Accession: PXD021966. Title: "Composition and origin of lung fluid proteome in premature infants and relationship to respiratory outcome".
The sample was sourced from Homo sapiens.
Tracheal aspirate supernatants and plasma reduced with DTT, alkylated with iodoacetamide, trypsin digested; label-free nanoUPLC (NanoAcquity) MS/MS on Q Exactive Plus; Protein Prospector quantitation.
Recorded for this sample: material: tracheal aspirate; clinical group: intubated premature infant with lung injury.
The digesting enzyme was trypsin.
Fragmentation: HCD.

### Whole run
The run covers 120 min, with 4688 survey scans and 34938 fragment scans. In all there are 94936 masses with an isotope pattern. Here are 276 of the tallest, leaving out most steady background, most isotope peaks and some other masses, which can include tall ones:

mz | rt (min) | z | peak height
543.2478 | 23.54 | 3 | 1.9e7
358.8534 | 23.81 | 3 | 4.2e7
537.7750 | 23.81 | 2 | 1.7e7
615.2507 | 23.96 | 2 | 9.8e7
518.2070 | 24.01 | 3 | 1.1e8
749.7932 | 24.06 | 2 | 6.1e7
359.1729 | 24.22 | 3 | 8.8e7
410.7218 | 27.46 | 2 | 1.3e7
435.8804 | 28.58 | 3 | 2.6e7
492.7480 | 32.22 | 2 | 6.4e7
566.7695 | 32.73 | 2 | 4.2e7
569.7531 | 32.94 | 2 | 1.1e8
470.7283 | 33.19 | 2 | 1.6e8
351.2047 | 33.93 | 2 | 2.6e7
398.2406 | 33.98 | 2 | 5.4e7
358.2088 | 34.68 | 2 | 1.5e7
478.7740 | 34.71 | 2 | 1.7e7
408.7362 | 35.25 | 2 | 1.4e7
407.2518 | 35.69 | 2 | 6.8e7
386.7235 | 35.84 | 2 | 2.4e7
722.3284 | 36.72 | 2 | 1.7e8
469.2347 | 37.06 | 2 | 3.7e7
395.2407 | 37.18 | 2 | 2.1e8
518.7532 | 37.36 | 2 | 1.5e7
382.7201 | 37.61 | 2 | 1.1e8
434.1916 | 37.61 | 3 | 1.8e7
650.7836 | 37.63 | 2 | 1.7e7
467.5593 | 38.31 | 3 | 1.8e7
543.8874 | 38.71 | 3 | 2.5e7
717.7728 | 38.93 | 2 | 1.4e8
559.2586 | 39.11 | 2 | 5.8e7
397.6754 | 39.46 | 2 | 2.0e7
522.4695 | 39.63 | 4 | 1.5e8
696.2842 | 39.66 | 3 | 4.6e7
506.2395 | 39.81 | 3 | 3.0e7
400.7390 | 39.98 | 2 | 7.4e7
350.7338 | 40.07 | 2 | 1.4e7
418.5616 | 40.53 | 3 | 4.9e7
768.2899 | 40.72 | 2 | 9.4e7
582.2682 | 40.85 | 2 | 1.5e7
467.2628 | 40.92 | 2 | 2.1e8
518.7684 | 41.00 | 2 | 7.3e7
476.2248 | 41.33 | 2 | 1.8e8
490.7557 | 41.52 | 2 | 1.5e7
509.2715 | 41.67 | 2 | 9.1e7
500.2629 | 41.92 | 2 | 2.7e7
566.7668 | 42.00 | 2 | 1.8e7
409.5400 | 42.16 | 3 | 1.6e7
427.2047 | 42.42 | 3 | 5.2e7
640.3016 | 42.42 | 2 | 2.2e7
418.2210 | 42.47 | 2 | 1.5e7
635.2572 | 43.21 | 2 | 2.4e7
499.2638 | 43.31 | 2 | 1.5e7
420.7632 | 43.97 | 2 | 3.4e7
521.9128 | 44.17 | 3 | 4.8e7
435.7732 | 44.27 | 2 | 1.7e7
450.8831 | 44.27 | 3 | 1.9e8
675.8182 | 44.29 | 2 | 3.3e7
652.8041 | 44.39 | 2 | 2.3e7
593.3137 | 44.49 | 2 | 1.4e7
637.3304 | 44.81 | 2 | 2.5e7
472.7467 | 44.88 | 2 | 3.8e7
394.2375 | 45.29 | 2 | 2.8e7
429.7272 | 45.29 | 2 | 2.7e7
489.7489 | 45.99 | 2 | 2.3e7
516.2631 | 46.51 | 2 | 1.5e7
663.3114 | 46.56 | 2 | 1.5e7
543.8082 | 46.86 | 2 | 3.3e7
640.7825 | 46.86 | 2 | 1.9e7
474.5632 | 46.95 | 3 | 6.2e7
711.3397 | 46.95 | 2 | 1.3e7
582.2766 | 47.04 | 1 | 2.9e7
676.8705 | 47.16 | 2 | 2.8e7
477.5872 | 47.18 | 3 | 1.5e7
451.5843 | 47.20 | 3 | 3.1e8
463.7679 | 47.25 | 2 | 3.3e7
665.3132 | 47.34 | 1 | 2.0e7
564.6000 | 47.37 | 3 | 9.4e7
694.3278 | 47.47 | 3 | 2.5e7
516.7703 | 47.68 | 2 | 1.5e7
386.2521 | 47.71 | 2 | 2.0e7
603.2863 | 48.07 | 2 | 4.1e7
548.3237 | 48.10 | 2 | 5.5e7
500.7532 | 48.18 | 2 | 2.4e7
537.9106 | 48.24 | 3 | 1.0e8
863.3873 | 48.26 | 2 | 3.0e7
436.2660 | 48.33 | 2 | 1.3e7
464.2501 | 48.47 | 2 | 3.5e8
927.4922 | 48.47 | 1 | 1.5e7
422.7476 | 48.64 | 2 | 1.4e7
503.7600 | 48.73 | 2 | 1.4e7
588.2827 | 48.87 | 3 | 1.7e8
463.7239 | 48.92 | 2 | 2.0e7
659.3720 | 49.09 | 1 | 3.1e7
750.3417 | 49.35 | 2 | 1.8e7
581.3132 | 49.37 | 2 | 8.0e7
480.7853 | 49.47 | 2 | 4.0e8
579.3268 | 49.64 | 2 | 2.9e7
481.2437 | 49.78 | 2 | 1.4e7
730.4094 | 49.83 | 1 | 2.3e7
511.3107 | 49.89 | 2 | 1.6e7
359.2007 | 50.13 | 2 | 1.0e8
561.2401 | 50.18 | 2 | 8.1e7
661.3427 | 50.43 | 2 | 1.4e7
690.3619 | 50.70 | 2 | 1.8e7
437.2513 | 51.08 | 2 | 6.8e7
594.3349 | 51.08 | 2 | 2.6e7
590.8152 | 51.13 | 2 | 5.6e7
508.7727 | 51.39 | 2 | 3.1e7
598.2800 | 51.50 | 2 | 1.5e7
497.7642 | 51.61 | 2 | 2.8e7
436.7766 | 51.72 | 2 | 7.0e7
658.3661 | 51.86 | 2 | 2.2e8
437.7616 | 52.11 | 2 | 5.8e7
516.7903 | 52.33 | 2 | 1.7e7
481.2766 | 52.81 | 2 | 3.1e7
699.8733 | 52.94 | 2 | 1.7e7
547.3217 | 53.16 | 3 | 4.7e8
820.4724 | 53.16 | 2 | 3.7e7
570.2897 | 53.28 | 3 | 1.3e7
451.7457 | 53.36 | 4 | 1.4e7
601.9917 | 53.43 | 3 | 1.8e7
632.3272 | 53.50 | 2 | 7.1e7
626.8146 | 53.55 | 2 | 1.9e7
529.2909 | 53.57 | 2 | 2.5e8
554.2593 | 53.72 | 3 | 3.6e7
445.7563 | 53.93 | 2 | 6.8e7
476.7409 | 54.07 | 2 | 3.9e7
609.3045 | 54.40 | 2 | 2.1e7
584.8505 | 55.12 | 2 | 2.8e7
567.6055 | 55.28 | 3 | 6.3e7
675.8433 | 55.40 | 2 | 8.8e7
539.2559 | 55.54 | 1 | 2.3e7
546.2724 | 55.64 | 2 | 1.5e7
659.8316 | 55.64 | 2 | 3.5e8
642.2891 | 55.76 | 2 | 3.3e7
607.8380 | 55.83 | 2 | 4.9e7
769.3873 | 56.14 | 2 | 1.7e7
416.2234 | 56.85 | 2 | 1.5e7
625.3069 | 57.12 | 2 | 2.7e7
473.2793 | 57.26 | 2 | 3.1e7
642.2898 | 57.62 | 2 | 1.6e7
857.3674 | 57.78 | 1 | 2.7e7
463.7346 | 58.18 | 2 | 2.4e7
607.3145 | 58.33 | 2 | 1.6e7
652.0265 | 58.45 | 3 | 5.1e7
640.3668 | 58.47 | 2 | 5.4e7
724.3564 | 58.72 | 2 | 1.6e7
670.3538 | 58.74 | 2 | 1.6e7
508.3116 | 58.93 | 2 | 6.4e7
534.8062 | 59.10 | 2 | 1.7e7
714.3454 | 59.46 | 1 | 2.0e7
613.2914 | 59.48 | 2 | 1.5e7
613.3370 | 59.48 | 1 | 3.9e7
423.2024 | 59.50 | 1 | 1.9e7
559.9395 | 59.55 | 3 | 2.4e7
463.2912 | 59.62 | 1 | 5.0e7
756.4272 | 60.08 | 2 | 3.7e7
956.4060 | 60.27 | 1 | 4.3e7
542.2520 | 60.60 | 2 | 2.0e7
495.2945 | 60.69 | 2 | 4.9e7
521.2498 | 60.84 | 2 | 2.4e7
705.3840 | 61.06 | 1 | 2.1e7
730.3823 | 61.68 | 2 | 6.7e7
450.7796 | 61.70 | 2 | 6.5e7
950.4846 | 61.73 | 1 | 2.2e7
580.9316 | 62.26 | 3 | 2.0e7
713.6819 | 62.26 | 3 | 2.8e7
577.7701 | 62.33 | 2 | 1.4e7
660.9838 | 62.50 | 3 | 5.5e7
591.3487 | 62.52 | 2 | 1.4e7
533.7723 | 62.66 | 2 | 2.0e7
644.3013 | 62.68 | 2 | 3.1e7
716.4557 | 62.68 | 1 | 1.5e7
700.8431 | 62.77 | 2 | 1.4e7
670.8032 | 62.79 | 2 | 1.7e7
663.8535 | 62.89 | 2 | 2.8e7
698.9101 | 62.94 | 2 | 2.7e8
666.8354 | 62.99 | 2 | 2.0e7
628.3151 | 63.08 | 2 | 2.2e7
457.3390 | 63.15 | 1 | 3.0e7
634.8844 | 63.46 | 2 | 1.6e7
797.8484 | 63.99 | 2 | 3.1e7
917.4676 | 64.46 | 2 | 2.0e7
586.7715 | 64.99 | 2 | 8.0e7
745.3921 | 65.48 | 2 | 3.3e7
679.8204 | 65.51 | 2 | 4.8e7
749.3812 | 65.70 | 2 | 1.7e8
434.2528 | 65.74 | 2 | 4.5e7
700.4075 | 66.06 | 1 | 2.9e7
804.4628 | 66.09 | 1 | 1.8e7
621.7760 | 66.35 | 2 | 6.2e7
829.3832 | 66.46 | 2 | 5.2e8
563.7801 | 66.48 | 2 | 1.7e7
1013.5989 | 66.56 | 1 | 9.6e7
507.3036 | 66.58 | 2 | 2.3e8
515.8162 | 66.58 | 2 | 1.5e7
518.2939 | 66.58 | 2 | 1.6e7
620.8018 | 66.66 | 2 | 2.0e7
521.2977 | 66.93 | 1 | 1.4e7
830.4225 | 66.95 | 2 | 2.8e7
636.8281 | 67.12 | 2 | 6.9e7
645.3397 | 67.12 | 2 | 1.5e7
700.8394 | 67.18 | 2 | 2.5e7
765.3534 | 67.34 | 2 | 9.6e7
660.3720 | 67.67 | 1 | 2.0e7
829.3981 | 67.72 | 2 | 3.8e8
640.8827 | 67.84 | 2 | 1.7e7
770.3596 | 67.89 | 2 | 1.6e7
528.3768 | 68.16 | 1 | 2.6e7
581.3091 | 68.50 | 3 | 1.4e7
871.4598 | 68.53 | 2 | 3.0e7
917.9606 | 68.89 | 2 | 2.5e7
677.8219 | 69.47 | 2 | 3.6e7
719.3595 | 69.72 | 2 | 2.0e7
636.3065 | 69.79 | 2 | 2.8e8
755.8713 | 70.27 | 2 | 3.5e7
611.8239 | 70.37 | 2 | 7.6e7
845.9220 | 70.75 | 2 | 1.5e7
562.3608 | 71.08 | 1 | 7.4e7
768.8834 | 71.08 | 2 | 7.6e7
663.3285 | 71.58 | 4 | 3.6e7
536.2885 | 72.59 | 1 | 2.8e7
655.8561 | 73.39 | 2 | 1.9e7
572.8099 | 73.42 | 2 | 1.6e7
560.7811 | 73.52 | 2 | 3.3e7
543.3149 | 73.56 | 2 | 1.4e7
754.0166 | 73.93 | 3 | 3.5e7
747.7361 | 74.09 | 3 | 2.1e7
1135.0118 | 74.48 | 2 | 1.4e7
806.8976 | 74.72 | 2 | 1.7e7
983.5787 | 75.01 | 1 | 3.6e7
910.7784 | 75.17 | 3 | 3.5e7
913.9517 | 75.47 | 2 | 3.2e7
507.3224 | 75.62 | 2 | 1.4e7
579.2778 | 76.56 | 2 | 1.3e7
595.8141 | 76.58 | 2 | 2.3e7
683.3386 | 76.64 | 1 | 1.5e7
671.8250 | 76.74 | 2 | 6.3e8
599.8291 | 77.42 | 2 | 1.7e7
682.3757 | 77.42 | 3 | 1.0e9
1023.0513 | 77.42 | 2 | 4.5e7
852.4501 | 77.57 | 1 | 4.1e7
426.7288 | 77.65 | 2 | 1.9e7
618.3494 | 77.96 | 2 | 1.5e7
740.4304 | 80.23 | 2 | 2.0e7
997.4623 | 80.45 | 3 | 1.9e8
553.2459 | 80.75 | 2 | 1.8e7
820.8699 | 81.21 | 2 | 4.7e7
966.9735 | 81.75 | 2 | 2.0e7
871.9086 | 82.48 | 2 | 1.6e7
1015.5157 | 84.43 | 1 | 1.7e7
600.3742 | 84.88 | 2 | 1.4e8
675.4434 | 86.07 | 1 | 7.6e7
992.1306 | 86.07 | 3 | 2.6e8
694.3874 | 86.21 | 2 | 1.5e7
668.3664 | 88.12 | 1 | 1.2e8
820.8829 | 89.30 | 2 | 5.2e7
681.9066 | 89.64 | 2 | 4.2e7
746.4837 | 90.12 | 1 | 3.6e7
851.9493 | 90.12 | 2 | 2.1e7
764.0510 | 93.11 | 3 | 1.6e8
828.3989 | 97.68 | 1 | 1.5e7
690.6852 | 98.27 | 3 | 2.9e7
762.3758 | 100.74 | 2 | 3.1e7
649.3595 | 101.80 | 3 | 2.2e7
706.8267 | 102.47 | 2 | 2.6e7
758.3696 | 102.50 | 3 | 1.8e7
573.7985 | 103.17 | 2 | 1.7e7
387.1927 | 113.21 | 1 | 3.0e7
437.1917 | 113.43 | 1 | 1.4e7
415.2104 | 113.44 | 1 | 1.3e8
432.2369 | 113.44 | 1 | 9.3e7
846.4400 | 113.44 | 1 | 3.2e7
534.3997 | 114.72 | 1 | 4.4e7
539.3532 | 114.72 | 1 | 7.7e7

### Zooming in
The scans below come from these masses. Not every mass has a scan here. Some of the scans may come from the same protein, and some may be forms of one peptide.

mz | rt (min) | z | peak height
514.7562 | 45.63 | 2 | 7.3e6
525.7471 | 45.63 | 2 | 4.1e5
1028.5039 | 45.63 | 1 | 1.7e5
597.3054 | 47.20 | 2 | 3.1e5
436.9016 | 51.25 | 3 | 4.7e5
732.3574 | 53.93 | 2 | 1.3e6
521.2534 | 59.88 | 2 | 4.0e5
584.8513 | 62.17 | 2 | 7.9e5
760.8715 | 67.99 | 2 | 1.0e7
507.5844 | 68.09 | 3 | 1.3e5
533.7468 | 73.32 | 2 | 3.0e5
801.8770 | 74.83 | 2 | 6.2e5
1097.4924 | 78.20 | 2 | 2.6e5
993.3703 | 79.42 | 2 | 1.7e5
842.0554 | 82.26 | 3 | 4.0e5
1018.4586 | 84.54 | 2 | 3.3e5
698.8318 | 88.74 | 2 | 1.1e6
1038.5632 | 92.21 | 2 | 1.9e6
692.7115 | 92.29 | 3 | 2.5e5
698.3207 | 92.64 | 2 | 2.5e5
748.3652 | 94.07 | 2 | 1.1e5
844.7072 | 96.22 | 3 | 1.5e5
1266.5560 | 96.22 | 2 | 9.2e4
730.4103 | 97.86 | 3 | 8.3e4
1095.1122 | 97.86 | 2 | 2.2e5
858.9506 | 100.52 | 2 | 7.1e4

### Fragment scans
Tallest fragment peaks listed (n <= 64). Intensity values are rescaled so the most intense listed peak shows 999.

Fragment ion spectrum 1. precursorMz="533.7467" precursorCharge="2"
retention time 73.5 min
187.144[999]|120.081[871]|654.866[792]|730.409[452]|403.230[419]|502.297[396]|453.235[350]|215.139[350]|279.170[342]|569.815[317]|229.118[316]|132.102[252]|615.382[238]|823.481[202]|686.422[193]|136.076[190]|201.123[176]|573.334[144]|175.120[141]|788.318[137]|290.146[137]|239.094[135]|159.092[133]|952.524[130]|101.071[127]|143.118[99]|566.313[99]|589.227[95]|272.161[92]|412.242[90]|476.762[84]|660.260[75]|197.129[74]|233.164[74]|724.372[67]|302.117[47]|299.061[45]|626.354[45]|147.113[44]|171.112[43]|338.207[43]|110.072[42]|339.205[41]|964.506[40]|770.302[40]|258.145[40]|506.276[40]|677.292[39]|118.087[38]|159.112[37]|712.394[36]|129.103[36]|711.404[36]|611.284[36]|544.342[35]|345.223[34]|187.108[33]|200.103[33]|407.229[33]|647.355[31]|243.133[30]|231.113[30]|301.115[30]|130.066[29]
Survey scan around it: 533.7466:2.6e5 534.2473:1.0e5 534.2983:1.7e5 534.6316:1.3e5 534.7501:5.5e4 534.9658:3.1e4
Peptide candidates: {"WGTDEAQFI": "50%"}
From: Annexin A6 (ANXA6, P08133), if the peptide is right
Peaks accounted for: 120.08 -> immonium F; 279.17 -> y2; 132.10 -> y1; 788.32 -> b7; 159.09 -> immonium W; 101.07 -> immonium Q; 589.23 -> b5; 660.26 -> b6; 770.30 -> b7-H2O; 407.23 -> y3

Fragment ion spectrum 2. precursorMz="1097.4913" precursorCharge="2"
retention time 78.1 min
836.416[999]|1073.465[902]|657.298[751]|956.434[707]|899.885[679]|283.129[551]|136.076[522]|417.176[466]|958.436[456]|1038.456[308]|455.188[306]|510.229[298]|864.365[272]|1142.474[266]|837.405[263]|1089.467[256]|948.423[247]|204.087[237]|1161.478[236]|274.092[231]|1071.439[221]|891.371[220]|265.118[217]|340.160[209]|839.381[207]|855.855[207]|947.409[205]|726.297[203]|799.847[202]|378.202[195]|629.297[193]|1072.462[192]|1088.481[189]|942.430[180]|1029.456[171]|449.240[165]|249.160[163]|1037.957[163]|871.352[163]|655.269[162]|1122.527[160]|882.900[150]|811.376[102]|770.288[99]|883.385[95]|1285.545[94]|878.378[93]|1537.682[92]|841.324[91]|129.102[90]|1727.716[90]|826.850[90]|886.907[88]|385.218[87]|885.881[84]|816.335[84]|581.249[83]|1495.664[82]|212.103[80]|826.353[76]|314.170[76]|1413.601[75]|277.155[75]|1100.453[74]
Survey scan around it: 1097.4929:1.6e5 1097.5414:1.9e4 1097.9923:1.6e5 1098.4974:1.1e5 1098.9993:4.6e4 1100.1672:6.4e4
Peptide candidates: {"GSIHDFPGFDPNQDAEALYT": "99%"}
From: Annexin A6 (ANXA6, P08133)
Peaks accounted for: 1073.47 -> b10; 657.30 -> b6; 956.43 -> b18++; 899.89 -> b17++; 283.13 -> y2; 136.08 -> immonium Y; 417.18 -> int(DFPG); 958.44 -> b9; 1038.46 -> b19++ 13C; 455.19 -> int(DPNQ); 510.23 -> b5; 864.37 -> b16++; 891.37 -> b17-NH3++; 265.12 -> y2-H2O; 340.16 -> int(PNQ); 855.86 -> b16-NH3++; 799.85 -> b15++; 378.20 -> y3-H2O; 1088.48 -> p-H2O++; 1029.46 -> b19-NH3++; 449.24 -> y4-H2O; 249.16 -> int(LY-CO); 1037.96 -> b19++; 655.27 -> int(PNQDAE); 811.38 -> b8; 1537.68 -> y14; 1727.72 -> b16; 212.10 -> int(PN); 314.17 -> int(EAL); 277.16 -> int(LY)

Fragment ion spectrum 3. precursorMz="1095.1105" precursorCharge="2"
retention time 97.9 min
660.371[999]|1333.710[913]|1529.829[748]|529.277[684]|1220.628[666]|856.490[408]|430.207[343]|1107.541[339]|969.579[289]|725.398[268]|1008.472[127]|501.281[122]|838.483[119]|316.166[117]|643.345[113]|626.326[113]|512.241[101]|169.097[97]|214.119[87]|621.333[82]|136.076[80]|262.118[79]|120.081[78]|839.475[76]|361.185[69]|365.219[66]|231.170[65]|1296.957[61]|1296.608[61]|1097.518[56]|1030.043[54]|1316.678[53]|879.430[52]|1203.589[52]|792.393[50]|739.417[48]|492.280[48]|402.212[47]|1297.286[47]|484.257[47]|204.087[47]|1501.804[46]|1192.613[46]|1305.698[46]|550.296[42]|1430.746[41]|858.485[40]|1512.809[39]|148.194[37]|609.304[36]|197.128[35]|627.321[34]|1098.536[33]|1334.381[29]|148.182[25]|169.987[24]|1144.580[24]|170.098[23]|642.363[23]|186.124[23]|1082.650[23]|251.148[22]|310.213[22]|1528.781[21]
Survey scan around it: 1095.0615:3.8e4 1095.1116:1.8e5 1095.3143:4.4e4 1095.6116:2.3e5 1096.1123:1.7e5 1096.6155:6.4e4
Peptide candidates: {"HIADLAGNSEVILPVPAFNVI": "99%"}
From: Alpha-enolase (ENO1, P06733)
Peaks accounted for: 660.37 -> y6; 1333.71 -> b13; 1529.83 -> b15; 529.28 -> int(PAFNV); 1220.63 -> b12; 856.49 -> y8; 430.21 -> int(PAFN); 1107.54 -> b11; 969.58 -> y9; 1008.47 -> b10; 316.17 -> int(PAF); 643.35 -> y6-NH3; 626.33 -> int(PVPAFN); 169.10 -> int(PA); 214.12 -> int(NV); 621.33 -> b6; 262.12 -> int(FN); 120.08 -> immonium F; 361.19 -> int(FNV); 365.22 -> int(PVPA); 231.17 -> y2; 1316.68 -> b13-NH3; 879.43 -> b9; 1203.59 -> b12-NH3; 792.39 -> b8; 492.28 -> y4; 550.30 -> b5; 1430.75 -> b14; 1512.81 -> b15-NH3; 197.13 -> int(PV); 170.10 -> int(PA) 13C; 186.12 -> int(NV-CO); 1082.65 -> y10; 251.15 -> b2; 310.21 -> int(LPV)

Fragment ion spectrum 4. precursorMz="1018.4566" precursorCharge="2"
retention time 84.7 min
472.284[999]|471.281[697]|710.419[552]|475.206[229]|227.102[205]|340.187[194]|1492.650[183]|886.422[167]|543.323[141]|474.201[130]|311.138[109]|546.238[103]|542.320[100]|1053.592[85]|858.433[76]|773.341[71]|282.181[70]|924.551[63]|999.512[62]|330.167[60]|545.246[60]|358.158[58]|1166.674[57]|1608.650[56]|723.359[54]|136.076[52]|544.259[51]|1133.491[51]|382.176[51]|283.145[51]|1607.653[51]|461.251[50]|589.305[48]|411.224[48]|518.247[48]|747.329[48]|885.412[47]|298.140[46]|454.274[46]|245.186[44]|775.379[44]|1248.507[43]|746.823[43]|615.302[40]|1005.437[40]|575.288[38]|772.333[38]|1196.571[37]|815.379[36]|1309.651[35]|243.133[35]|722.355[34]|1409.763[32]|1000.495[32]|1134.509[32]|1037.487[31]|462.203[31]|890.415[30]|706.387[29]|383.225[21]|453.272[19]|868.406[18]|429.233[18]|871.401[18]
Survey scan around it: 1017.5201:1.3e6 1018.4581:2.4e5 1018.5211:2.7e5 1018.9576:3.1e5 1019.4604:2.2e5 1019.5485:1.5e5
Peptide candidates: {"VSIEDPFDQDDWGAWQK": "90%"}
From: Alpha-enolase (ENO1, P06733)
Peaks accounted for: 1492.65 -> y12; 282.18 -> b3-H2O; 1608.65 -> y13 13C; 544.26 -> b5; 1133.49 -> y9; 1607.65 -> y13; 461.25 -> y3; 589.31 -> y5; 411.22 -> b4-H2O; 747.33 -> y12++ 13C; 885.41 -> b8-H2O; 775.38 -> y6; 1248.51 -> y10; 746.82 -> y12++; 1005.44 -> y8; 890.42 -> y7; 429.23 -> b4

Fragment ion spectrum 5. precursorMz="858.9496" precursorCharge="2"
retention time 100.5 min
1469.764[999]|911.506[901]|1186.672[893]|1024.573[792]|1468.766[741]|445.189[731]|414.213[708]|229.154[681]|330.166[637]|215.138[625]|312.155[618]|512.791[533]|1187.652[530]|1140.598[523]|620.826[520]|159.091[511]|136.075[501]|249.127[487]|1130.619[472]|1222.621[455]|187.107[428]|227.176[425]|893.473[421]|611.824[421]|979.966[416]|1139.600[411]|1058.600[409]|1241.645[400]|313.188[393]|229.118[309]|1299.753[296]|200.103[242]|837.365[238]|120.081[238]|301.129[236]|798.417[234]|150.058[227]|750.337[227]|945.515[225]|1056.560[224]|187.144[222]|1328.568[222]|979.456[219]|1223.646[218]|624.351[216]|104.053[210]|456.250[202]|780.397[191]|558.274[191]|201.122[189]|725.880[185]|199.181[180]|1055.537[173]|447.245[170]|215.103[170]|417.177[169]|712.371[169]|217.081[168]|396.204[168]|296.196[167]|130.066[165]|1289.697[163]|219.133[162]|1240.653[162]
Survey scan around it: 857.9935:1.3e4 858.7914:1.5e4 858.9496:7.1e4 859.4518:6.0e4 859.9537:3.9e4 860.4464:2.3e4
Peptide candidates: {"HYLPLSSILDTLDVM": "99%"}
From: Beta-hexosaminidase subunit alpha (HEXA, P06865)
Peaks accounted for: 1469.76 -> b13 13C; 911.51 -> b8; 1024.57 -> b9; 1468.77 -> b13; 445.19 -> int(DTLD); 414.21 -> b3; 330.17 -> int(LDT); 312.16 -> int(LDT-H2O); 512.79 -> b9++; 1140.60 -> b10 13C; 620.83 -> b11++; 136.08 -> immonium Y; 249.13 -> y2; 893.47 -> b8-H2O; 611.82 -> b11-H2O++; 1139.60 -> b10; 301.13 -> b2; 798.42 -> b7; 150.06 -> y1; 624.35 -> b5; 104.05 -> immonium M; 456.25 -> b8++; 780.40 -> b7-H2O; 725.88 -> b13-H2O++; 447.25 -> b8-H2O++; 396.20 -> b3-H2O; 1240.65 -> b11

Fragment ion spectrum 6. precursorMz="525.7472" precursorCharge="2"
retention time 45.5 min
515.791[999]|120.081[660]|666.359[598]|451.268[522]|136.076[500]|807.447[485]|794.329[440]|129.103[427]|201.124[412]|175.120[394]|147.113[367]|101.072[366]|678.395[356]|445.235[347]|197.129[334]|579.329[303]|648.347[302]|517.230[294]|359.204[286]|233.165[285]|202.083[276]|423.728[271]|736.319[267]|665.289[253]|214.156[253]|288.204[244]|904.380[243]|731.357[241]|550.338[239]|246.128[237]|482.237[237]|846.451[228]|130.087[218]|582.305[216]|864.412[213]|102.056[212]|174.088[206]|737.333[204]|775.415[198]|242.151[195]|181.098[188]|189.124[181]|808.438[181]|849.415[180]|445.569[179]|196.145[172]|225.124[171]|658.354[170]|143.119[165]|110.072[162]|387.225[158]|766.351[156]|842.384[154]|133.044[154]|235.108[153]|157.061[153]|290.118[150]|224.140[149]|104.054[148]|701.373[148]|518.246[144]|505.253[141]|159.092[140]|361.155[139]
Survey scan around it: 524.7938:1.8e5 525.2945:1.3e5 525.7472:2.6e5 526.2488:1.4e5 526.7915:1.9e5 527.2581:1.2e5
Peptide candidates: none found

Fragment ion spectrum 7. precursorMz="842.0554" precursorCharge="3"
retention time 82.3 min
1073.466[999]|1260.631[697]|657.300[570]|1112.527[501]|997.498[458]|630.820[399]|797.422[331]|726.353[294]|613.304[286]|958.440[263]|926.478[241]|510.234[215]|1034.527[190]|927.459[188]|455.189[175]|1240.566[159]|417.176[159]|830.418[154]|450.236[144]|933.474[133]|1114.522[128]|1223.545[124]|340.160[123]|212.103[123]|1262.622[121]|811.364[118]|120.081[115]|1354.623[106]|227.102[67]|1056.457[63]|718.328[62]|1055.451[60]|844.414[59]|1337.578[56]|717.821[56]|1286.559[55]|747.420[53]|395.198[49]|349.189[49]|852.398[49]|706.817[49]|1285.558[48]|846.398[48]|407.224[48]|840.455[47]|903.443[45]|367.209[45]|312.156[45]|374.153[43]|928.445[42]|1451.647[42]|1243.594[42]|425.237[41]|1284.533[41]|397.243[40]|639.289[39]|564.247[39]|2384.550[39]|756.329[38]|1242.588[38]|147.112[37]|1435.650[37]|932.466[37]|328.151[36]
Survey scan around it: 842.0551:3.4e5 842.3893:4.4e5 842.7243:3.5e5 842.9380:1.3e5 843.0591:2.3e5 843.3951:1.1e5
Compared with scan 2, this peptide measures about 330.18 Da heavier. The peaks in common include scan 2's b5, b6, b8, b9 and b10. Shifted by that mass: that scan's y2 to 613.30 (y5 here).
Peptide candidates: {"GSIHDFPGFDPNQDAEALYTAMK": "99%"}
From: Annexin A6 (ANXA6, P08133)
Peaks accounted for: 1073.47 -> b10; 657.30 -> b6; 1112.53 -> y10; 997.50 -> y9; 797.42 -> y7; 726.35 -> y13++; 613.30 -> y5; 958.44 -> b9; 926.48 -> y8; 510.23 -> b5; 455.19 -> int(DPNQ); 1240.57 -> y11; 417.18 -> int(DFPG); 450.24 -> y4; 1223.55 -> y11-NH3; 340.16 -> int(PNQ); 212.10 -> int(PN); 811.36 -> b8; 120.08 -> immonium F; 1354.62 -> y12; 1056.46 -> y19-H2O++; 718.33 -> y13-NH3++ 13C; 1055.45 -> b10-H2O; 1337.58 -> y12-NH3; 717.82 -> y13-NH3++; 395.20 -> b4; 349.19 -> y3; 706.82 -> b13++; 367.21 -> a4; 639.29 -> b6-H2O; 147.11 -> y1

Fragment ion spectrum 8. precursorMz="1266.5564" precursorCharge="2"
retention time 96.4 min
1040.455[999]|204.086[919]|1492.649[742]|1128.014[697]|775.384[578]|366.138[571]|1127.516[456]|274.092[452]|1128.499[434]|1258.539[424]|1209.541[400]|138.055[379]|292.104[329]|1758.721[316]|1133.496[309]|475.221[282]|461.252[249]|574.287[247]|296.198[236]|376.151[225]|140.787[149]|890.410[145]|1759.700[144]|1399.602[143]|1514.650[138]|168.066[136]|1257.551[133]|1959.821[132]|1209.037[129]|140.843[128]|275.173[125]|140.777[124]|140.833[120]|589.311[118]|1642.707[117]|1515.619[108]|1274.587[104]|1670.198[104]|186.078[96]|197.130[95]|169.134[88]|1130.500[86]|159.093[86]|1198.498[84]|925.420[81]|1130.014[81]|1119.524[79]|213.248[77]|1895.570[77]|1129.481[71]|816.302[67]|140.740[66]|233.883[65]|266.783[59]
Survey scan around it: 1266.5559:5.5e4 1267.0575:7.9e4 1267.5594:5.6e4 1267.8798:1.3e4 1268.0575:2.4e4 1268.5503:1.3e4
Against scan 4, the neutral mass is about 496.20 Da heavier. The peaks in common include that scan's y3, y5, y6, y7, y9 and y12. Moved by the same mass: that scan's b4 to 925.42 (b8 here), b5 to 1040.46 (b9 here).
Peptide candidates: {"DYPVVSIEDPFDQDDWGAWQK with a sodium ion in place of a proton (+21.982 Da); the site is not settled": "90%"}
From: Alpha-enolase (ENO1, P06733)
Peaks accounted for: 1040.46 -> b9; 1492.65 -> y12; 1128.01 -> y19++ 13C; 775.38 -> y6; 1127.52 -> y19++; 1758.72 -> y14; 1133.50 -> y9; 475.22 -> b4; 461.25 -> y3; 574.29 -> b5; 296.20 -> int(PVV); 376.15 -> b3; 890.41 -> y7; 1399.60 -> b12; 1257.55 -> p-H2O++; 1209.04 -> y20++; 275.17 -> y2; 589.31 -> y5; 1642.71 -> b14; 197.13 -> int(PV); 169.13 -> int(PV-CO); 159.09 -> immonium W; 925.42 -> b8

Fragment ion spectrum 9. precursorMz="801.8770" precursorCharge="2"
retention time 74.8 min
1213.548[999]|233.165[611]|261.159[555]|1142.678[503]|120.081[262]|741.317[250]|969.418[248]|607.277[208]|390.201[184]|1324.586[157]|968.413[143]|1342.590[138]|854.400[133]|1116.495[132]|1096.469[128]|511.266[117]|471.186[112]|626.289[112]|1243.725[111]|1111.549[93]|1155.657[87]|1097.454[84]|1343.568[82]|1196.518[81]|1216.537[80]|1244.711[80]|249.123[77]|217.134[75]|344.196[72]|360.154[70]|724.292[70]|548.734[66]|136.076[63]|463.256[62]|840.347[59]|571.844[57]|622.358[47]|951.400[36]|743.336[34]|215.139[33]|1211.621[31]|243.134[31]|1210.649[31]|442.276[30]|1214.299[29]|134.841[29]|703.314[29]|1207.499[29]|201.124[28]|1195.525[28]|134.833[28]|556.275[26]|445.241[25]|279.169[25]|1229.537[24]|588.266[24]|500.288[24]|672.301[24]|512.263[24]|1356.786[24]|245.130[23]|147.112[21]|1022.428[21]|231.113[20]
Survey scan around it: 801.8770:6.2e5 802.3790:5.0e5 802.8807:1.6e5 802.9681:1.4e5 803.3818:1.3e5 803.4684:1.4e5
Peptide candidates: {"FLEPFDIDDHQQV": "99%"}
From: Complement C1r subcomponent (C1R, P00736)
Peaks accounted for: 1213.55 -> y10; 233.17 -> a2; 261.16 -> b2; 120.08 -> immonium F; 741.32 -> y6; 969.42 -> y8; 607.28 -> y10++; 390.20 -> b3; 1324.59 -> y11-H2O; 1342.59 -> y11; 854.40 -> y7; 1116.50 -> y9; 511.27 -> y4; 626.29 -> y5; 1196.52 -> y10-NH3; 217.13 -> int(PF-CO); 360.15 -> int(PFD); 724.29 -> y6-NH3; 743.34 -> b12++; 215.14 -> int(LE-CO); 243.13 -> int(LE); 1229.54 -> b10; 588.27 -> int(PFDID); 245.13 -> int(PF)

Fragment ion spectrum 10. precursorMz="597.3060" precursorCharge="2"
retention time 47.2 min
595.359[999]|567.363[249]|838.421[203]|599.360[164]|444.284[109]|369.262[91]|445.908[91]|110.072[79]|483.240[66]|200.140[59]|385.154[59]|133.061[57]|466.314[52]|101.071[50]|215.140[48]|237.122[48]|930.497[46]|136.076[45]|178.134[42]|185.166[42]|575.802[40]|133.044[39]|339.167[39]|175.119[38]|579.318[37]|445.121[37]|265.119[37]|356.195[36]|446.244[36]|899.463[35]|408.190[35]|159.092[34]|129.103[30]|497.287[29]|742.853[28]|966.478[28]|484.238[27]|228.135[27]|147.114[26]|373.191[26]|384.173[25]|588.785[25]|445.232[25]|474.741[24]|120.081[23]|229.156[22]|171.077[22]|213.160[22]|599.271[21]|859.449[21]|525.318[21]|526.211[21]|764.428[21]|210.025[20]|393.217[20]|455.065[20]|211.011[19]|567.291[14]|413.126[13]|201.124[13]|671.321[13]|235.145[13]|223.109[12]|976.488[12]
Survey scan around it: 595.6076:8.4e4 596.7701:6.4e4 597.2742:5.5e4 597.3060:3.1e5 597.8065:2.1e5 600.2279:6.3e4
Peptide candidates: unidentified

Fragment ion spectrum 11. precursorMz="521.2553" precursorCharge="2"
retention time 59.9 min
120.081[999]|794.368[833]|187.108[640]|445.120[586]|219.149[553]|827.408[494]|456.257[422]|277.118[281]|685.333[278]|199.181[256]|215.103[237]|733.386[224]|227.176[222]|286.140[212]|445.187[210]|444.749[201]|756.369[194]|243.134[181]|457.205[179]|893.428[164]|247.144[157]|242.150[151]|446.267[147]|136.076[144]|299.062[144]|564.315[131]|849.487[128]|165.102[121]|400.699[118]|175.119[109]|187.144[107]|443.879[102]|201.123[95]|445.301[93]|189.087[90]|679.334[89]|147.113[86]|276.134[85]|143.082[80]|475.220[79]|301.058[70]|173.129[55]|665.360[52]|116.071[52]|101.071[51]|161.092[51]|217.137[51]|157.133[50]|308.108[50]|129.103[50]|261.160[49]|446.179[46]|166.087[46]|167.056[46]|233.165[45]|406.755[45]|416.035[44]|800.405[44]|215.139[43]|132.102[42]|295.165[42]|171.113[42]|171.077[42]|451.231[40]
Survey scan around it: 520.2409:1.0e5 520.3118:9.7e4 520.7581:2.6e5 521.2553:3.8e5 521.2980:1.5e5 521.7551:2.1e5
Peptide candidates: {"DVAASEFFR": "95%"}
From: Alpha-enolase (ENO1, P06733)
Peaks accounted for: 120.08 -> immonium F; 187.11 -> a2; 827.41 -> y7; 685.33 -> y5; 215.10 -> b2; 286.14 -> b3; 756.37 -> y6; 242.15 -> int(VAA); 175.12 -> y1

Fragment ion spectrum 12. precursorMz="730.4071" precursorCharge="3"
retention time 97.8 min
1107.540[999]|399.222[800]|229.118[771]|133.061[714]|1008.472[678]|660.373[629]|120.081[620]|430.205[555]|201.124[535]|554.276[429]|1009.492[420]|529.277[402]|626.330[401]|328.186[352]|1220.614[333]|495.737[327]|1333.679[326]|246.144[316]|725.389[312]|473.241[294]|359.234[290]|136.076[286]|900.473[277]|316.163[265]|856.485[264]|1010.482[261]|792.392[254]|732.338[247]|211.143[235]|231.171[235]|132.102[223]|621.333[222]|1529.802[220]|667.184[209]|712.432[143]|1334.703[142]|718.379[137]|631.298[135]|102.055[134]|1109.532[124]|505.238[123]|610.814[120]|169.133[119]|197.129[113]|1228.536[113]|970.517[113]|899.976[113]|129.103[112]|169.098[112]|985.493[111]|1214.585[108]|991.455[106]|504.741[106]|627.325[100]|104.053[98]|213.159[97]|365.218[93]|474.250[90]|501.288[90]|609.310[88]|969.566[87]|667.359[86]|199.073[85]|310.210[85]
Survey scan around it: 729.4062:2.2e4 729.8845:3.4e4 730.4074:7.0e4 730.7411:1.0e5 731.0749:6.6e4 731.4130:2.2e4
The same neutral mass as scan 3, at another charge and at about the same time. Shared peaks include scan 3's b10, b11, b12, b15, y2, y6, y8 and y9.
Peptide candidates: {"HIADLAGNSEVILPVPAFNVI": "90%"}
From: Alpha-enolase (ENO1, P06733)
Peaks accounted for: 1107.54 -> b11; 1008.47 -> b10; 660.37 -> y6; 120.08 -> immonium F; 430.21 -> int(PAFN); 554.28 -> b11++; 529.28 -> int(PAFNV); 626.33 -> int(PVPAFN); 328.19 -> y3-NH3; 1220.61 -> b12; 495.74 -> b10-H2O++; 316.16 -> int(PAF); 856.49 -> y8; 792.39 -> b8; 231.17 -> y2; 132.10 -> y1; 621.33 -> b6; 1529.80 -> b15; 102.06 -> immonium E; 610.81 -> b12++; 991.46 -> b10-NH3; 504.74 -> b10++; 213.16 -> y2-H2O; 365.22 -> int(PVPA); 969.57 -> y9; 667.36 -> b13++; 310.21 -> int(LPV)

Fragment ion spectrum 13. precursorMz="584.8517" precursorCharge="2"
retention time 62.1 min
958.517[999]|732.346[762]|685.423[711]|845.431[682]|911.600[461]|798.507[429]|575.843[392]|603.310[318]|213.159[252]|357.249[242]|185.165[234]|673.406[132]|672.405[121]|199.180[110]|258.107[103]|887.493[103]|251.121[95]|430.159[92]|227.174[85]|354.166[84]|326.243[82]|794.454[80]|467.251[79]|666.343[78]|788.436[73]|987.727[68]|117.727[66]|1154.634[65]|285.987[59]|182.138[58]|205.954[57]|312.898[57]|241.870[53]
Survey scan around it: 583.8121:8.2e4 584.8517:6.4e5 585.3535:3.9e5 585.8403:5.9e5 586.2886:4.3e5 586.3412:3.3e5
Peptide candidates: {"QEILSQLPIK": "85%"}
From: Glutaredoxin-1 (GLRX, P35754)
Peaks accounted for: 685.42 -> y6; 798.51 -> y7; 575.84 -> p-H2O++; 357.25 -> y3; 258.11 -> b2; 354.17 -> b3-NH3; 467.25 -> b4-NH3

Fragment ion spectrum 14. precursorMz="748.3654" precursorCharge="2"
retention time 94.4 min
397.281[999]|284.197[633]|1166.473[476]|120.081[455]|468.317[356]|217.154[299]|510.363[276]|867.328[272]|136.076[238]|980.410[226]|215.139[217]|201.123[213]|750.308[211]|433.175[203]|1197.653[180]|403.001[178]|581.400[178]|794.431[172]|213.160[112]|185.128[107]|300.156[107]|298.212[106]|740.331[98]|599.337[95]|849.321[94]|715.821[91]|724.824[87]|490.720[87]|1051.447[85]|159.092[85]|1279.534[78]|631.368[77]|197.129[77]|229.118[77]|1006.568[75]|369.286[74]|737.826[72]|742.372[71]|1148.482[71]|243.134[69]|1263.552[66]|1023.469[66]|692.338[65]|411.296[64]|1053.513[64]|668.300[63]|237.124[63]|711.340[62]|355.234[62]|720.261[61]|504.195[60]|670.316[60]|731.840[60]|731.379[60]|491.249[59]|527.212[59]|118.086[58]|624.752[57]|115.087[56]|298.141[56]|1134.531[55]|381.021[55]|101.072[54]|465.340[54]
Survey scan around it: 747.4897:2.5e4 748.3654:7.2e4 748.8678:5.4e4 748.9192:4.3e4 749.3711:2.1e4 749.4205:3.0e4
Peptide candidates: {"SGETEDTFIADLVV": "99%"}
From: Alpha-enolase (ENO1, P06733) (or a close relative)
Peaks accounted for: 1166.47 -> b11; 120.08 -> immonium F; 217.15 -> y2; 867.33 -> b8; 980.41 -> b9; 849.32 -> b8-H2O; 1051.45 -> b10; 720.26 -> b7; 118.09 -> y1

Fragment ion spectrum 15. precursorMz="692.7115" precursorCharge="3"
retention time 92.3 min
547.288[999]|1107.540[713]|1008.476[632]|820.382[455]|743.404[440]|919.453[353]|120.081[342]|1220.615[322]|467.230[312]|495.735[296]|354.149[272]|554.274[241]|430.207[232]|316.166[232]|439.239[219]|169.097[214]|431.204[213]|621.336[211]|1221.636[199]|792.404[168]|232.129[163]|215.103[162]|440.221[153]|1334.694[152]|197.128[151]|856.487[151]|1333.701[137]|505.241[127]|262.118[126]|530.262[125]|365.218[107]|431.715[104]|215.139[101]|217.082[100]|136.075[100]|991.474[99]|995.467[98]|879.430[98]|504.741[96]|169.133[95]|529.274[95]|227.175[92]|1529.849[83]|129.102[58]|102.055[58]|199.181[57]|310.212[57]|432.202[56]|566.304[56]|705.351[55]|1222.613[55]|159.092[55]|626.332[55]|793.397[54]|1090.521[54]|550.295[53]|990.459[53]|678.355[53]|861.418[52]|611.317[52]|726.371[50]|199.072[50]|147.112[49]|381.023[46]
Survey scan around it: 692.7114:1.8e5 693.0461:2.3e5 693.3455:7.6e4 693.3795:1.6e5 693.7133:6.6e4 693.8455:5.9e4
Against scan 12, the neutral mass is about 113.09 Da lighter. Shared peaks include scan 12's b6, b8, b10, b10++, b11, b11++ and b12. Moved by the same mass: that scan's y6 to 547.29 (y5 here), y8 to 743.40 (y7 here), y9 to 856.49 (y8 here).
Peptide candidates: {"HIADLAGNSEVILPVPAFNV": "99%"}
From: Alpha-enolase (ENO1, P06733)
Peaks accounted for: 547.29 -> y5; 1107.54 -> b11; 1008.48 -> b10; 743.40 -> y7; 120.08 -> immonium F; 1220.62 -> b12; 495.74 -> b10-H2O++; 554.27 -> b11++; 430.21 -> int(PAFN); 316.17 -> int(PAF); 169.10 -> int(PA); 621.34 -> b6; 792.40 -> b8; 232.13 -> y2; 215.10 -> y2-NH3; 440.22 -> b9++; 1334.69 -> b13 13C; 197.13 -> int(PV); 856.49 -> y8; 1333.70 -> b13; 262.12 -> int(FN); 530.26 -> y5-NH3; 365.22 -> int(PVPA); 217.08 -> int(SE); 879.43 -> b9; 504.74 -> b10++; 169.13 -> int(PV-CO); 227.18 -> int(IL); 1529.85 -> b15; 102.06 -> immonium E; 199.18 -> int(IL-CO); 310.21 -> int(LPV); 626.33 -> int(PVPAFN); 1090.52 -> b11-NH3; 550.30 -> b5; 990.46 -> b10-H2O; 678.36 -> b7; 861.42 -> b9-H2O; 726.37 -> y7-NH3; 199.07 -> int(SE-H2O)

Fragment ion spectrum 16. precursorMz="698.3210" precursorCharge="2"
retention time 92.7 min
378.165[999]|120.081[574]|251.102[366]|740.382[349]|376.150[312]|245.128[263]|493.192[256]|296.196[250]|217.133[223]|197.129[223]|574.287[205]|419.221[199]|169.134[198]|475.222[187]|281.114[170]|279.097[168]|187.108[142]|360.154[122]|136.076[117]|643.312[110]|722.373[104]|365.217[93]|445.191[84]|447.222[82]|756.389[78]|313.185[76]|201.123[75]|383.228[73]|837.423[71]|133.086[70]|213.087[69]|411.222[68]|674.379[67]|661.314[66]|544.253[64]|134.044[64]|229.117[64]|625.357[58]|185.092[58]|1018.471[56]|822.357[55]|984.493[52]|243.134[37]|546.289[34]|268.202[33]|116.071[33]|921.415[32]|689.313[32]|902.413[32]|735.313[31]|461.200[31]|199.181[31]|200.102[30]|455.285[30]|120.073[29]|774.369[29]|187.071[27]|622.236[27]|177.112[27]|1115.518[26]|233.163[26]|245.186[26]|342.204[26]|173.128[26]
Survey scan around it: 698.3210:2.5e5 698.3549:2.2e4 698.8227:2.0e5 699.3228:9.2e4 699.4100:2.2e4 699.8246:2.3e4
Against scan 8, this peptide measures about 1136.47 Da lighter. The peaks in common include that scan's b3, b4 and b5. Shifted by that mass: scan 8's y14 to 622.24 (y5 here).
Peptide candidates: {"DYPVVSIEDPFD": "99%"}
From: Alpha-enolase (ENO1, P06733) (or a close relative)
Peaks accounted for: 378.17 -> y3; 120.08 -> immonium F; 251.10 -> a2; 376.15 -> b3; 245.13 -> int(PF); 493.19 -> y4; 296.20 -> int(PVV); 217.13 -> int(PF-CO); 197.13 -> int(PV); 574.29 -> b5; 169.13 -> int(PV-CO); 475.22 -> b4; 281.11 -> y2; 279.10 -> b2; 187.11 -> int(VS); 360.15 -> y3-H2O; 136.08 -> immonium Y; 643.31 -> b6-H2O; 445.19 -> int(SIED); 447.22 -> a4; 756.39 -> b7-H2O; 201.12 -> int(SI); 383.23 -> int(PVVS); 213.09 -> int(DP); 661.31 -> b6; 134.04 -> y1; 625.36 -> int(PVVSIE); 185.09 -> int(DP-CO); 1018.47 -> b9; 822.36 -> y7; 243.13 -> int(IE); 546.29 -> a5; 921.42 -> y8; 689.31 -> p-H2O++; 735.31 -> y6; 622.24 -> y5; 1115.52 -> b10; 173.13 -> int(SI-CO)

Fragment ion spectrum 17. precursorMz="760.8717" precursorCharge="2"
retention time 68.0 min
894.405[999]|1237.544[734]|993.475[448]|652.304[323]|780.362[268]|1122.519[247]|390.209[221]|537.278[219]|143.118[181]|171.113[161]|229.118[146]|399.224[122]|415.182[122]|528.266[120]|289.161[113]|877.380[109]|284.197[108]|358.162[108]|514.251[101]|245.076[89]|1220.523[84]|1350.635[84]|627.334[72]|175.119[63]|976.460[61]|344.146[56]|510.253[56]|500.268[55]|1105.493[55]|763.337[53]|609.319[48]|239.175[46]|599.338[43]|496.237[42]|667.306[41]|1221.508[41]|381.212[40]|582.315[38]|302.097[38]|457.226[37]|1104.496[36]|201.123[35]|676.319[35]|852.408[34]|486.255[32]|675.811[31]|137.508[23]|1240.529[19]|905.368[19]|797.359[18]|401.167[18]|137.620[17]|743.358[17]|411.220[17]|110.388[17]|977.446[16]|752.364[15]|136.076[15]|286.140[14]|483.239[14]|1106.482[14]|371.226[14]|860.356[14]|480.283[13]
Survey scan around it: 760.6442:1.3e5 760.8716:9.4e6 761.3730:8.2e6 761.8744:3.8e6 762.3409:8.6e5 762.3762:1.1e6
Peptide candidates: {"GLIDEVNQDFTNR": "99%"}
From: Fibrinogen alpha chain (FGA, P02671)
Peaks accounted for: 894.41 -> y7; 1237.54 -> y10; 993.48 -> y8; 652.30 -> y5; 780.36 -> y6; 1122.52 -> y9; 390.21 -> y3; 537.28 -> y4; 143.12 -> a2; 171.11 -> b2; 229.12 -> int(ID); 399.22 -> b4; 528.27 -> b5; 289.16 -> y2; 877.38 -> y7-NH3; 284.20 -> b3; 358.16 -> int(IDE); 245.08 -> int(DE); 1220.52 -> y10-NH3; 1350.64 -> y11; 627.33 -> b6; 175.12 -> y1; 344.15 -> int(DEV); 510.25 -> b5-H2O; 500.27 -> a5; 1105.49 -> y9-NH3; 763.34 -> y6-NH3; 609.32 -> b6-H2O; 599.34 -> a6; 667.31 -> y11-NH3++; 381.21 -> b4-H2O; 457.23 -> int(IDEV); 1104.50 -> y9-H2O; 201.12 -> int(ID-CO); 852.41 -> b8-NH3; 675.81 -> y11++; 752.36 -> p-NH3++; 371.23 -> a4

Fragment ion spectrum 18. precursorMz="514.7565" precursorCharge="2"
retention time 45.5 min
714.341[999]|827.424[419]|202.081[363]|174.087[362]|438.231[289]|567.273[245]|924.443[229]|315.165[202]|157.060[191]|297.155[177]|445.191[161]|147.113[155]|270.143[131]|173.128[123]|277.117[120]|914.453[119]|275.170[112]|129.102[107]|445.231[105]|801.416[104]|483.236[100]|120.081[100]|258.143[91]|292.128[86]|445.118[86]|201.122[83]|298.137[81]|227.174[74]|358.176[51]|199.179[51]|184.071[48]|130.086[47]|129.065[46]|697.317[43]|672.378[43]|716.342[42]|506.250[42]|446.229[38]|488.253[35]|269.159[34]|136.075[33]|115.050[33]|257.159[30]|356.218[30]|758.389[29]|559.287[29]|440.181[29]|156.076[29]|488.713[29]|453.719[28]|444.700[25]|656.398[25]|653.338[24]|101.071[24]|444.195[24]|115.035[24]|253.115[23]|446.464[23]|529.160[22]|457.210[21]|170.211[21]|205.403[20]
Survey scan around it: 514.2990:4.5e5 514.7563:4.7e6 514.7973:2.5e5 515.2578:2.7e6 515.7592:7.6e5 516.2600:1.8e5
Peptide candidates: {"NSLFEYQK": "99%"}
From: Fibrinogen alpha chain (FGA, P02671)
Peaks accounted for: 714.34 -> y5; 827.42 -> y6; 202.08 -> b2; 174.09 -> a2; 438.23 -> y3; 567.27 -> y4; 315.17 -> b3; 297.16 -> b3-H2O; 147.11 -> y1; 173.13 -> int(SL-CO); 277.12 -> int(FE); 914.45 -> y7; 275.17 -> y2; 129.10 -> y1-H2O; 120.08 -> immonium F; 258.14 -> y2-NH3; 292.13 -> int(YQ); 201.12 -> int(SL); 298.14 -> b3-NH3; 184.07 -> b2-H2O; 130.09 -> y1-NH3; 697.32 -> y5-NH3; 136.08 -> immonium Y; 257.16 -> y2-H2O; 440.18 -> int(FEY); 101.07 -> immonium Q

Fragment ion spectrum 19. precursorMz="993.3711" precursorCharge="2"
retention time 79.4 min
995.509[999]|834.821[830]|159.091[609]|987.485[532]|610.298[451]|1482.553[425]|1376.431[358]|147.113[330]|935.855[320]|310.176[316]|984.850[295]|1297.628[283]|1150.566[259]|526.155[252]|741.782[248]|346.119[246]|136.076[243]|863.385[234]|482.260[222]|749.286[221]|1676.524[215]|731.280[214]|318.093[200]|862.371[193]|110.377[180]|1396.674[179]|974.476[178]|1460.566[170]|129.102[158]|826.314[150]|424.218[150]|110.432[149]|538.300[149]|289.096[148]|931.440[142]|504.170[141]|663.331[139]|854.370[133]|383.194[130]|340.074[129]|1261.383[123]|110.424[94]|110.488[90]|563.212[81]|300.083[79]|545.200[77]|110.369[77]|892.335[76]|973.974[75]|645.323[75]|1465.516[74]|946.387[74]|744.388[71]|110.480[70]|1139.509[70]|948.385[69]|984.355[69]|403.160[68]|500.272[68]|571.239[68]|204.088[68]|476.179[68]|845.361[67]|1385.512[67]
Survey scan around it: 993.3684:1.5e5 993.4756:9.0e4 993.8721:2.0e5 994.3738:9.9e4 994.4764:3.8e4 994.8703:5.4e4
Peptide candidates: {"DSDWPFC[+57.0215]SDEDWNYK with a sodium ion in place of a proton (+21.982 Da); the site is not settled": "90%"}
From: Fibrinogen alpha chain (FGA, P02671)
Peaks accounted for: 834.82 -> y12++; 159.09 -> immonium W; 610.30 -> y4; 1482.55 -> y11; 1376.43 -> b11; 147.11 -> y1; 935.86 -> y14++; 310.18 -> y2; 984.85 -> p-NH3++; 741.78 -> y11++; 136.08 -> immonium Y; 318.09 -> b3; 129.10 -> y1-H2O; 826.31 -> y12-NH3++; 424.22 -> y3; 504.17 -> b4; 854.37 -> y6; 300.08 -> b3-H2O; 545.20 -> int(EDWN); 892.34 -> y13++; 1465.52 -> y11-NH3; 984.36 -> p-H2O++; 476.18 -> a4; 1385.51 -> y10

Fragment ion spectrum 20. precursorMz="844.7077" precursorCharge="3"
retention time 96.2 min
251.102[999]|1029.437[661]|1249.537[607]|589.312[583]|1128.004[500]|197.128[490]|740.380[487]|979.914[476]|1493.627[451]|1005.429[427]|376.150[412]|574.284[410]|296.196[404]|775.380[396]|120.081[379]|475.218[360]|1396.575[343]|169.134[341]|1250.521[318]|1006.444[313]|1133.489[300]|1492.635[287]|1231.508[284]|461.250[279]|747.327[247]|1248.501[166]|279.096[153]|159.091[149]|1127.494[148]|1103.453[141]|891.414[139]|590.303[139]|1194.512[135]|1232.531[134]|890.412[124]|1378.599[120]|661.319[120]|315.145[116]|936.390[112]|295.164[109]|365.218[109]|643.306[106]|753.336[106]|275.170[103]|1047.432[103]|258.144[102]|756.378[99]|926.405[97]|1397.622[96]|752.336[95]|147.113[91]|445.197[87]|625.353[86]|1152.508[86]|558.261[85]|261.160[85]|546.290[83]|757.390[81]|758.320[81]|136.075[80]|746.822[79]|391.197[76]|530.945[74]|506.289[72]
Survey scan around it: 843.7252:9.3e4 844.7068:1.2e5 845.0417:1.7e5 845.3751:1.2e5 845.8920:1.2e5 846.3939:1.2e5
Same neutral mass as scan 8, at another charge and at about the same time. Shared peaks include scan 8's y2, y3, y5, y6, y7, y9, y12 and y19++.
Peptide candidates: {"DYPVVSIEDPFDQDDWGAWQK plus a sodium ion in place of a proton (+21.982 Da), site not determined": "90%"}
From: Alpha-enolase (ENO1, P06733)
Peaks accounted for: 251.10 -> a2; 1029.44 -> y17++; 589.31 -> y5; 197.13 -> int(PV); 979.91 -> y16++; 1493.63 -> y12 13C; 1005.43 -> y8; 376.15 -> b3; 574.28 -> b5; 296.20 -> int(PVV); 775.38 -> y6; 120.08 -> immonium F; 475.22 -> b4; 169.13 -> int(PV-CO); 1133.49 -> y9; 1492.64 -> y12; 1231.51 -> y10-NH3; 461.25 -> y3; 279.10 -> b2; 159.09 -> immonium W; 1127.49 -> y19++; 891.41 -> y7 13C; 890.41 -> y7; 661.32 -> b6; 315.15 -> int(WQ); 936.39 -> y15++; 295.16 -> y5++; 643.31 -> b6-H2O; 275.17 -> y2; 258.14 -> y2-NH3; 756.38 -> b7-H2O; 147.11 -> y1; 546.29 -> a5; 136.08 -> immonium Y; 746.82 -> y12++

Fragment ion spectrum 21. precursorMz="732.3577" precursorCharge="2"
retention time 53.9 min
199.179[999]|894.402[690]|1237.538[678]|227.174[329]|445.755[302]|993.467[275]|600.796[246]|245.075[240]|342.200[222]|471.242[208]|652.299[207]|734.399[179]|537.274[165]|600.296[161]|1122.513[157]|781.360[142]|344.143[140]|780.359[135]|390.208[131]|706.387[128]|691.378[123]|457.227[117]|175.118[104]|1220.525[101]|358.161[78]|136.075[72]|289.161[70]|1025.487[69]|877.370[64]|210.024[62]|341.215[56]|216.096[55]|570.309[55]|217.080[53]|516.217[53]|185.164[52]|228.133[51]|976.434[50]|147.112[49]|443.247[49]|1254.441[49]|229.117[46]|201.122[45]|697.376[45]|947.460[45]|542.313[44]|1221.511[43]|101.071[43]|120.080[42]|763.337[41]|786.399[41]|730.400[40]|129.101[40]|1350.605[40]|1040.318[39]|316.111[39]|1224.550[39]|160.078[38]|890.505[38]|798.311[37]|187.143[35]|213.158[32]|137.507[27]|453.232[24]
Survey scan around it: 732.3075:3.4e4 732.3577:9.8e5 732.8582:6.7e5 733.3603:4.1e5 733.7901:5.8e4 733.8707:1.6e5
Against scan 17, this peptide measures about 57.03 Da lighter. The peaks in common include scan 17's y3, y4, y5, y6, y7, y8, y9 and y10. Moved by the same mass: that scan's b3 to 227.17 (b2 here), b4 to 342.20 (b3 here), b5 to 471.24 (b4 here), b6 to 570.31 (b5 here).
Peptide candidates: {"LIDEVNQDFTNR": "99%"}
From: Fibrinogen alpha chain (FGA, P02671)
Peaks accounted for: 199.18 -> a2; 894.40 -> y7; 1237.54 -> y10; 227.17 -> b2; 993.47 -> y8; 245.08 -> int(DE); 342.20 -> b3; 471.24 -> b4; 652.30 -> y5; 537.27 -> y4; 1122.51 -> y9; 344.14 -> int(DEV); 780.36 -> y6; 390.21 -> y3; 457.23 -> int(IDEV); 175.12 -> y1; 358.16 -> int(IDE); 289.16 -> y2; 877.37 -> y7-NH3; 216.10 -> int(TN); 570.31 -> b5; 217.08 -> int(DE-CO); 976.43 -> y8-NH3; 443.25 -> a4; 229.12 -> int(ID); 201.12 -> int(ID-CO); 542.31 -> a5; 101.07 -> immonium Q; 120.08 -> immonium F; 763.34 -> y6-NH3; 453.23 -> b4-H2O

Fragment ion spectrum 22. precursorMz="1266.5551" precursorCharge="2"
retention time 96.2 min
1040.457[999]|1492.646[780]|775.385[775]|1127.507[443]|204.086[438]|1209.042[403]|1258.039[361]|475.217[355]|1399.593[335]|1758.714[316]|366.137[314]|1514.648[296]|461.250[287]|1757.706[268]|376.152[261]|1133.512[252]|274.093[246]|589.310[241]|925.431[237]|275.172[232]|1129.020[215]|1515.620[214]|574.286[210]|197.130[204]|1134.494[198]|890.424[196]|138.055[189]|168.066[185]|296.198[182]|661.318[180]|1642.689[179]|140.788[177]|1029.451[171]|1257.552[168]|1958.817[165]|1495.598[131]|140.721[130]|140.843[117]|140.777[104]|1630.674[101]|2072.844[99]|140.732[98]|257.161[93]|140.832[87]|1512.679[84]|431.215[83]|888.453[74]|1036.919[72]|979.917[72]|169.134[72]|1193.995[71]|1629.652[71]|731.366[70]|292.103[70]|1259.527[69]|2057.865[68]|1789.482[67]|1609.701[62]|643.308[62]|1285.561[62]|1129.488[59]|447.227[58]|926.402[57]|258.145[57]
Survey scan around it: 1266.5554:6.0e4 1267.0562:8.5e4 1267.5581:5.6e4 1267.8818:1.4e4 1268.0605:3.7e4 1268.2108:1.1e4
The same precursor as scan 8 and at about the same time. A modification may sit on another residue here, which would move the fragments between the two sites. Recurring here: scan 8's y5, y6, y7, y9, y12, y14, y19++ and y20++.
Peptide candidates: {"DYPVVSIEDPFDQDDWGAWQK plus a sodium ion in place of a proton (+21.982 Da), site not determined": "90%"}
From: Alpha-enolase (ENO1, P06733)
Peaks accounted for: 1040.46 -> b9; 1492.65 -> y12; 775.39 -> y6; 1127.51 -> y19++; 1209.04 -> y20++; 1258.04 -> p-NH3++; 475.22 -> b4; 1399.59 -> b12; 1758.71 -> y14; 461.25 -> y3; 1757.71 -> b15; 376.15 -> b3; 1133.51 -> y9; 589.31 -> y5; 275.17 -> y2; 574.29 -> b5; 197.13 -> int(PV); 890.42 -> y7; 296.20 -> int(PVV); 661.32 -> b6; 1642.69 -> b14; 1029.45 -> y17++; 1257.55 -> p-H2O++; 1958.82 -> y16; 257.16 -> y2-H2O; 979.92 -> y16++; 169.13 -> int(PV-CO); 1629.65 -> y13; 2057.87 -> y17; 643.31 -> b6-H2O; 447.23 -> a4; 258.15 -> y2-NH3

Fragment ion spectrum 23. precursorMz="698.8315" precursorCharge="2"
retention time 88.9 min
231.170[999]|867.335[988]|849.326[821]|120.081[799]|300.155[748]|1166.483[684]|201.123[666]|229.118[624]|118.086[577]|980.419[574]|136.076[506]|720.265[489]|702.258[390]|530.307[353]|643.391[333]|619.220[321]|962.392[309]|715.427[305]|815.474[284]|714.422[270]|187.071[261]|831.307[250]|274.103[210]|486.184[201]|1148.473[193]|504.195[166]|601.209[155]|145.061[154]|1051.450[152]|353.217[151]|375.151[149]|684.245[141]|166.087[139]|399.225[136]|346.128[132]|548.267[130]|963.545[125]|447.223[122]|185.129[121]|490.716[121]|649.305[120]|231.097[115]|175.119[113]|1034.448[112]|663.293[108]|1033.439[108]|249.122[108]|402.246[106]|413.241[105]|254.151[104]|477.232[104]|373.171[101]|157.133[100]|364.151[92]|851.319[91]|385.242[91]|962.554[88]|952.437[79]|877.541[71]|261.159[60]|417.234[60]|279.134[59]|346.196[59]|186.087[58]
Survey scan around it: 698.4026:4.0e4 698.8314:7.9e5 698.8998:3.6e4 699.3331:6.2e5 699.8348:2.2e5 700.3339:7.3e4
Against scan 14, this peptide measures about 99.07 Da lighter. Recurring here: that scan's b7, b8, b9, b10, b11 and y1.
Peptide candidates: {"SGETEDTFIADLV": "99%"}
From: Alpha-enolase (ENO1, P06733) (or a close relative)
Peaks accounted for: 231.17 -> y2; 867.34 -> b8; 849.33 -> b8-H2O; 120.08 -> immonium F; 300.16 -> int(IAD); 1166.48 -> b11; 201.12 -> int(DL-CO); 229.12 -> int(DL); 118.09 -> y1; 980.42 -> b9; 720.27 -> b7; 702.26 -> b7-H2O; 619.22 -> b6; 187.07 -> int(GE); 274.10 -> b3; 486.18 -> b5-H2O; 1148.47 -> b11-H2O; 504.20 -> b5; 601.21 -> b6-H2O; 145.06 -> b2; 1051.45 -> b10; 375.15 -> b4; 399.23 -> y4-H2O; 447.22 -> int(FIAD); 185.13 -> int(IA); 231.10 -> int(ET); 1034.45 -> b10-H2O 13C; 1033.44 -> b10-H2O; 249.12 -> int(TF); 413.24 -> int(IADL); 477.23 -> int(DTFI); 157.13 -> int(IA-CO); 364.15 -> int(DTF); 261.16 -> int(FI); 417.23 -> y4; 346.20 -> y3

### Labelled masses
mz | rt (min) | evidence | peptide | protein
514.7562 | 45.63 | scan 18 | NSLFEYQK | FGA
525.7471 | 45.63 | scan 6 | no label | -
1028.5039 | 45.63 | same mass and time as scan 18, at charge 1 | NSLFEYQK | FGA
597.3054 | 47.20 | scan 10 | no label | -
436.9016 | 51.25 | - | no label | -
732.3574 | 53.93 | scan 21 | LIDEVNQDFTNR | FGA
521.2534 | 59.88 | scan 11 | DVAASEFFR | ENO1
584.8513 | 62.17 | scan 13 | QEILSQLPIK | GLRX
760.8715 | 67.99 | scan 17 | GLIDEVNQDFTNR | FGA
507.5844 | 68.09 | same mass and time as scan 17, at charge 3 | GLIDEVNQDFTNR | FGA
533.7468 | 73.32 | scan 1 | WGTDEAQFI (uncertain) | ANXA6, if the peptide is right
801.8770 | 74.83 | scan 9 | FLEPFDIDDHQQV | C1R
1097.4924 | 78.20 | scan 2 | GSIHDFPGFDPNQDAEALYT | ANXA6
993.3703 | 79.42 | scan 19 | DSDWPFC[+57.0215]SDEDWNYK with a sodium ion in place of a proton (+21.982 Da) (unlocalised) | FGA
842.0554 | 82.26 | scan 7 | GSIHDFPGFDPNQDAEALYTAMK | ANXA6
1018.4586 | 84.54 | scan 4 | VSIEDPFDQDDWGAWQK | ENO1
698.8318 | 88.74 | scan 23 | SGETEDTFIADLV | ENO1 (or a close relative)
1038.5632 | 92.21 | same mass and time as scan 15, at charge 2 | HIADLAGNSEVILPVPAFNV | ENO1
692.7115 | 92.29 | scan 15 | HIADLAGNSEVILPVPAFNV | ENO1
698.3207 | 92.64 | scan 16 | DYPVVSIEDPFD | ENO1 (or a close relative)
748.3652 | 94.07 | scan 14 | SGETEDTFIADLVV | ENO1 (or a close relative)
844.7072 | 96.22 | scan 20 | DYPVVSIEDPFDQDDWGAWQK with a sodium ion in place of a proton (+21.982 Da) (unlocalised) | ENO1
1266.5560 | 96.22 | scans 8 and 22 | DYPVVSIEDPFDQDDWGAWQK, carrying a sodium ion in place of a proton (+21.982 Da) at an undetermined site | ENO1
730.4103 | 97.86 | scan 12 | HIADLAGNSEVILPVPAFNVI | ENO1
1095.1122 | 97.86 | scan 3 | HIADLAGNSEVILPVPAFNVI | ENO1
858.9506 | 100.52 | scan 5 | HYLPLSSILDTLDVM | HEXA

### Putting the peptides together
- Scans 2 and 7: 2 peptides of Annexin A6 (ANXA6, P08133). These scans cover residues 12-34 of its 673 residues. Scan 1 may belong here too.
- Scans 3, 4, 8, 11, 12, 14, 15, 16, 20, 22 and 23: 8 peptides of Alpha-enolase (ENO1, P06733). These scans cover residues 133-153, 245-253, 286-306 and 373-386 of its 434 residues. 3 of the peptides could also come from a close relative.
- Scans 17, 18, 19 and 21: 4 peptides of Fibrinogen alpha chain (FGA, P02671). These scans cover residues 49-63, 72-84 and 90-97 of its 866 residues.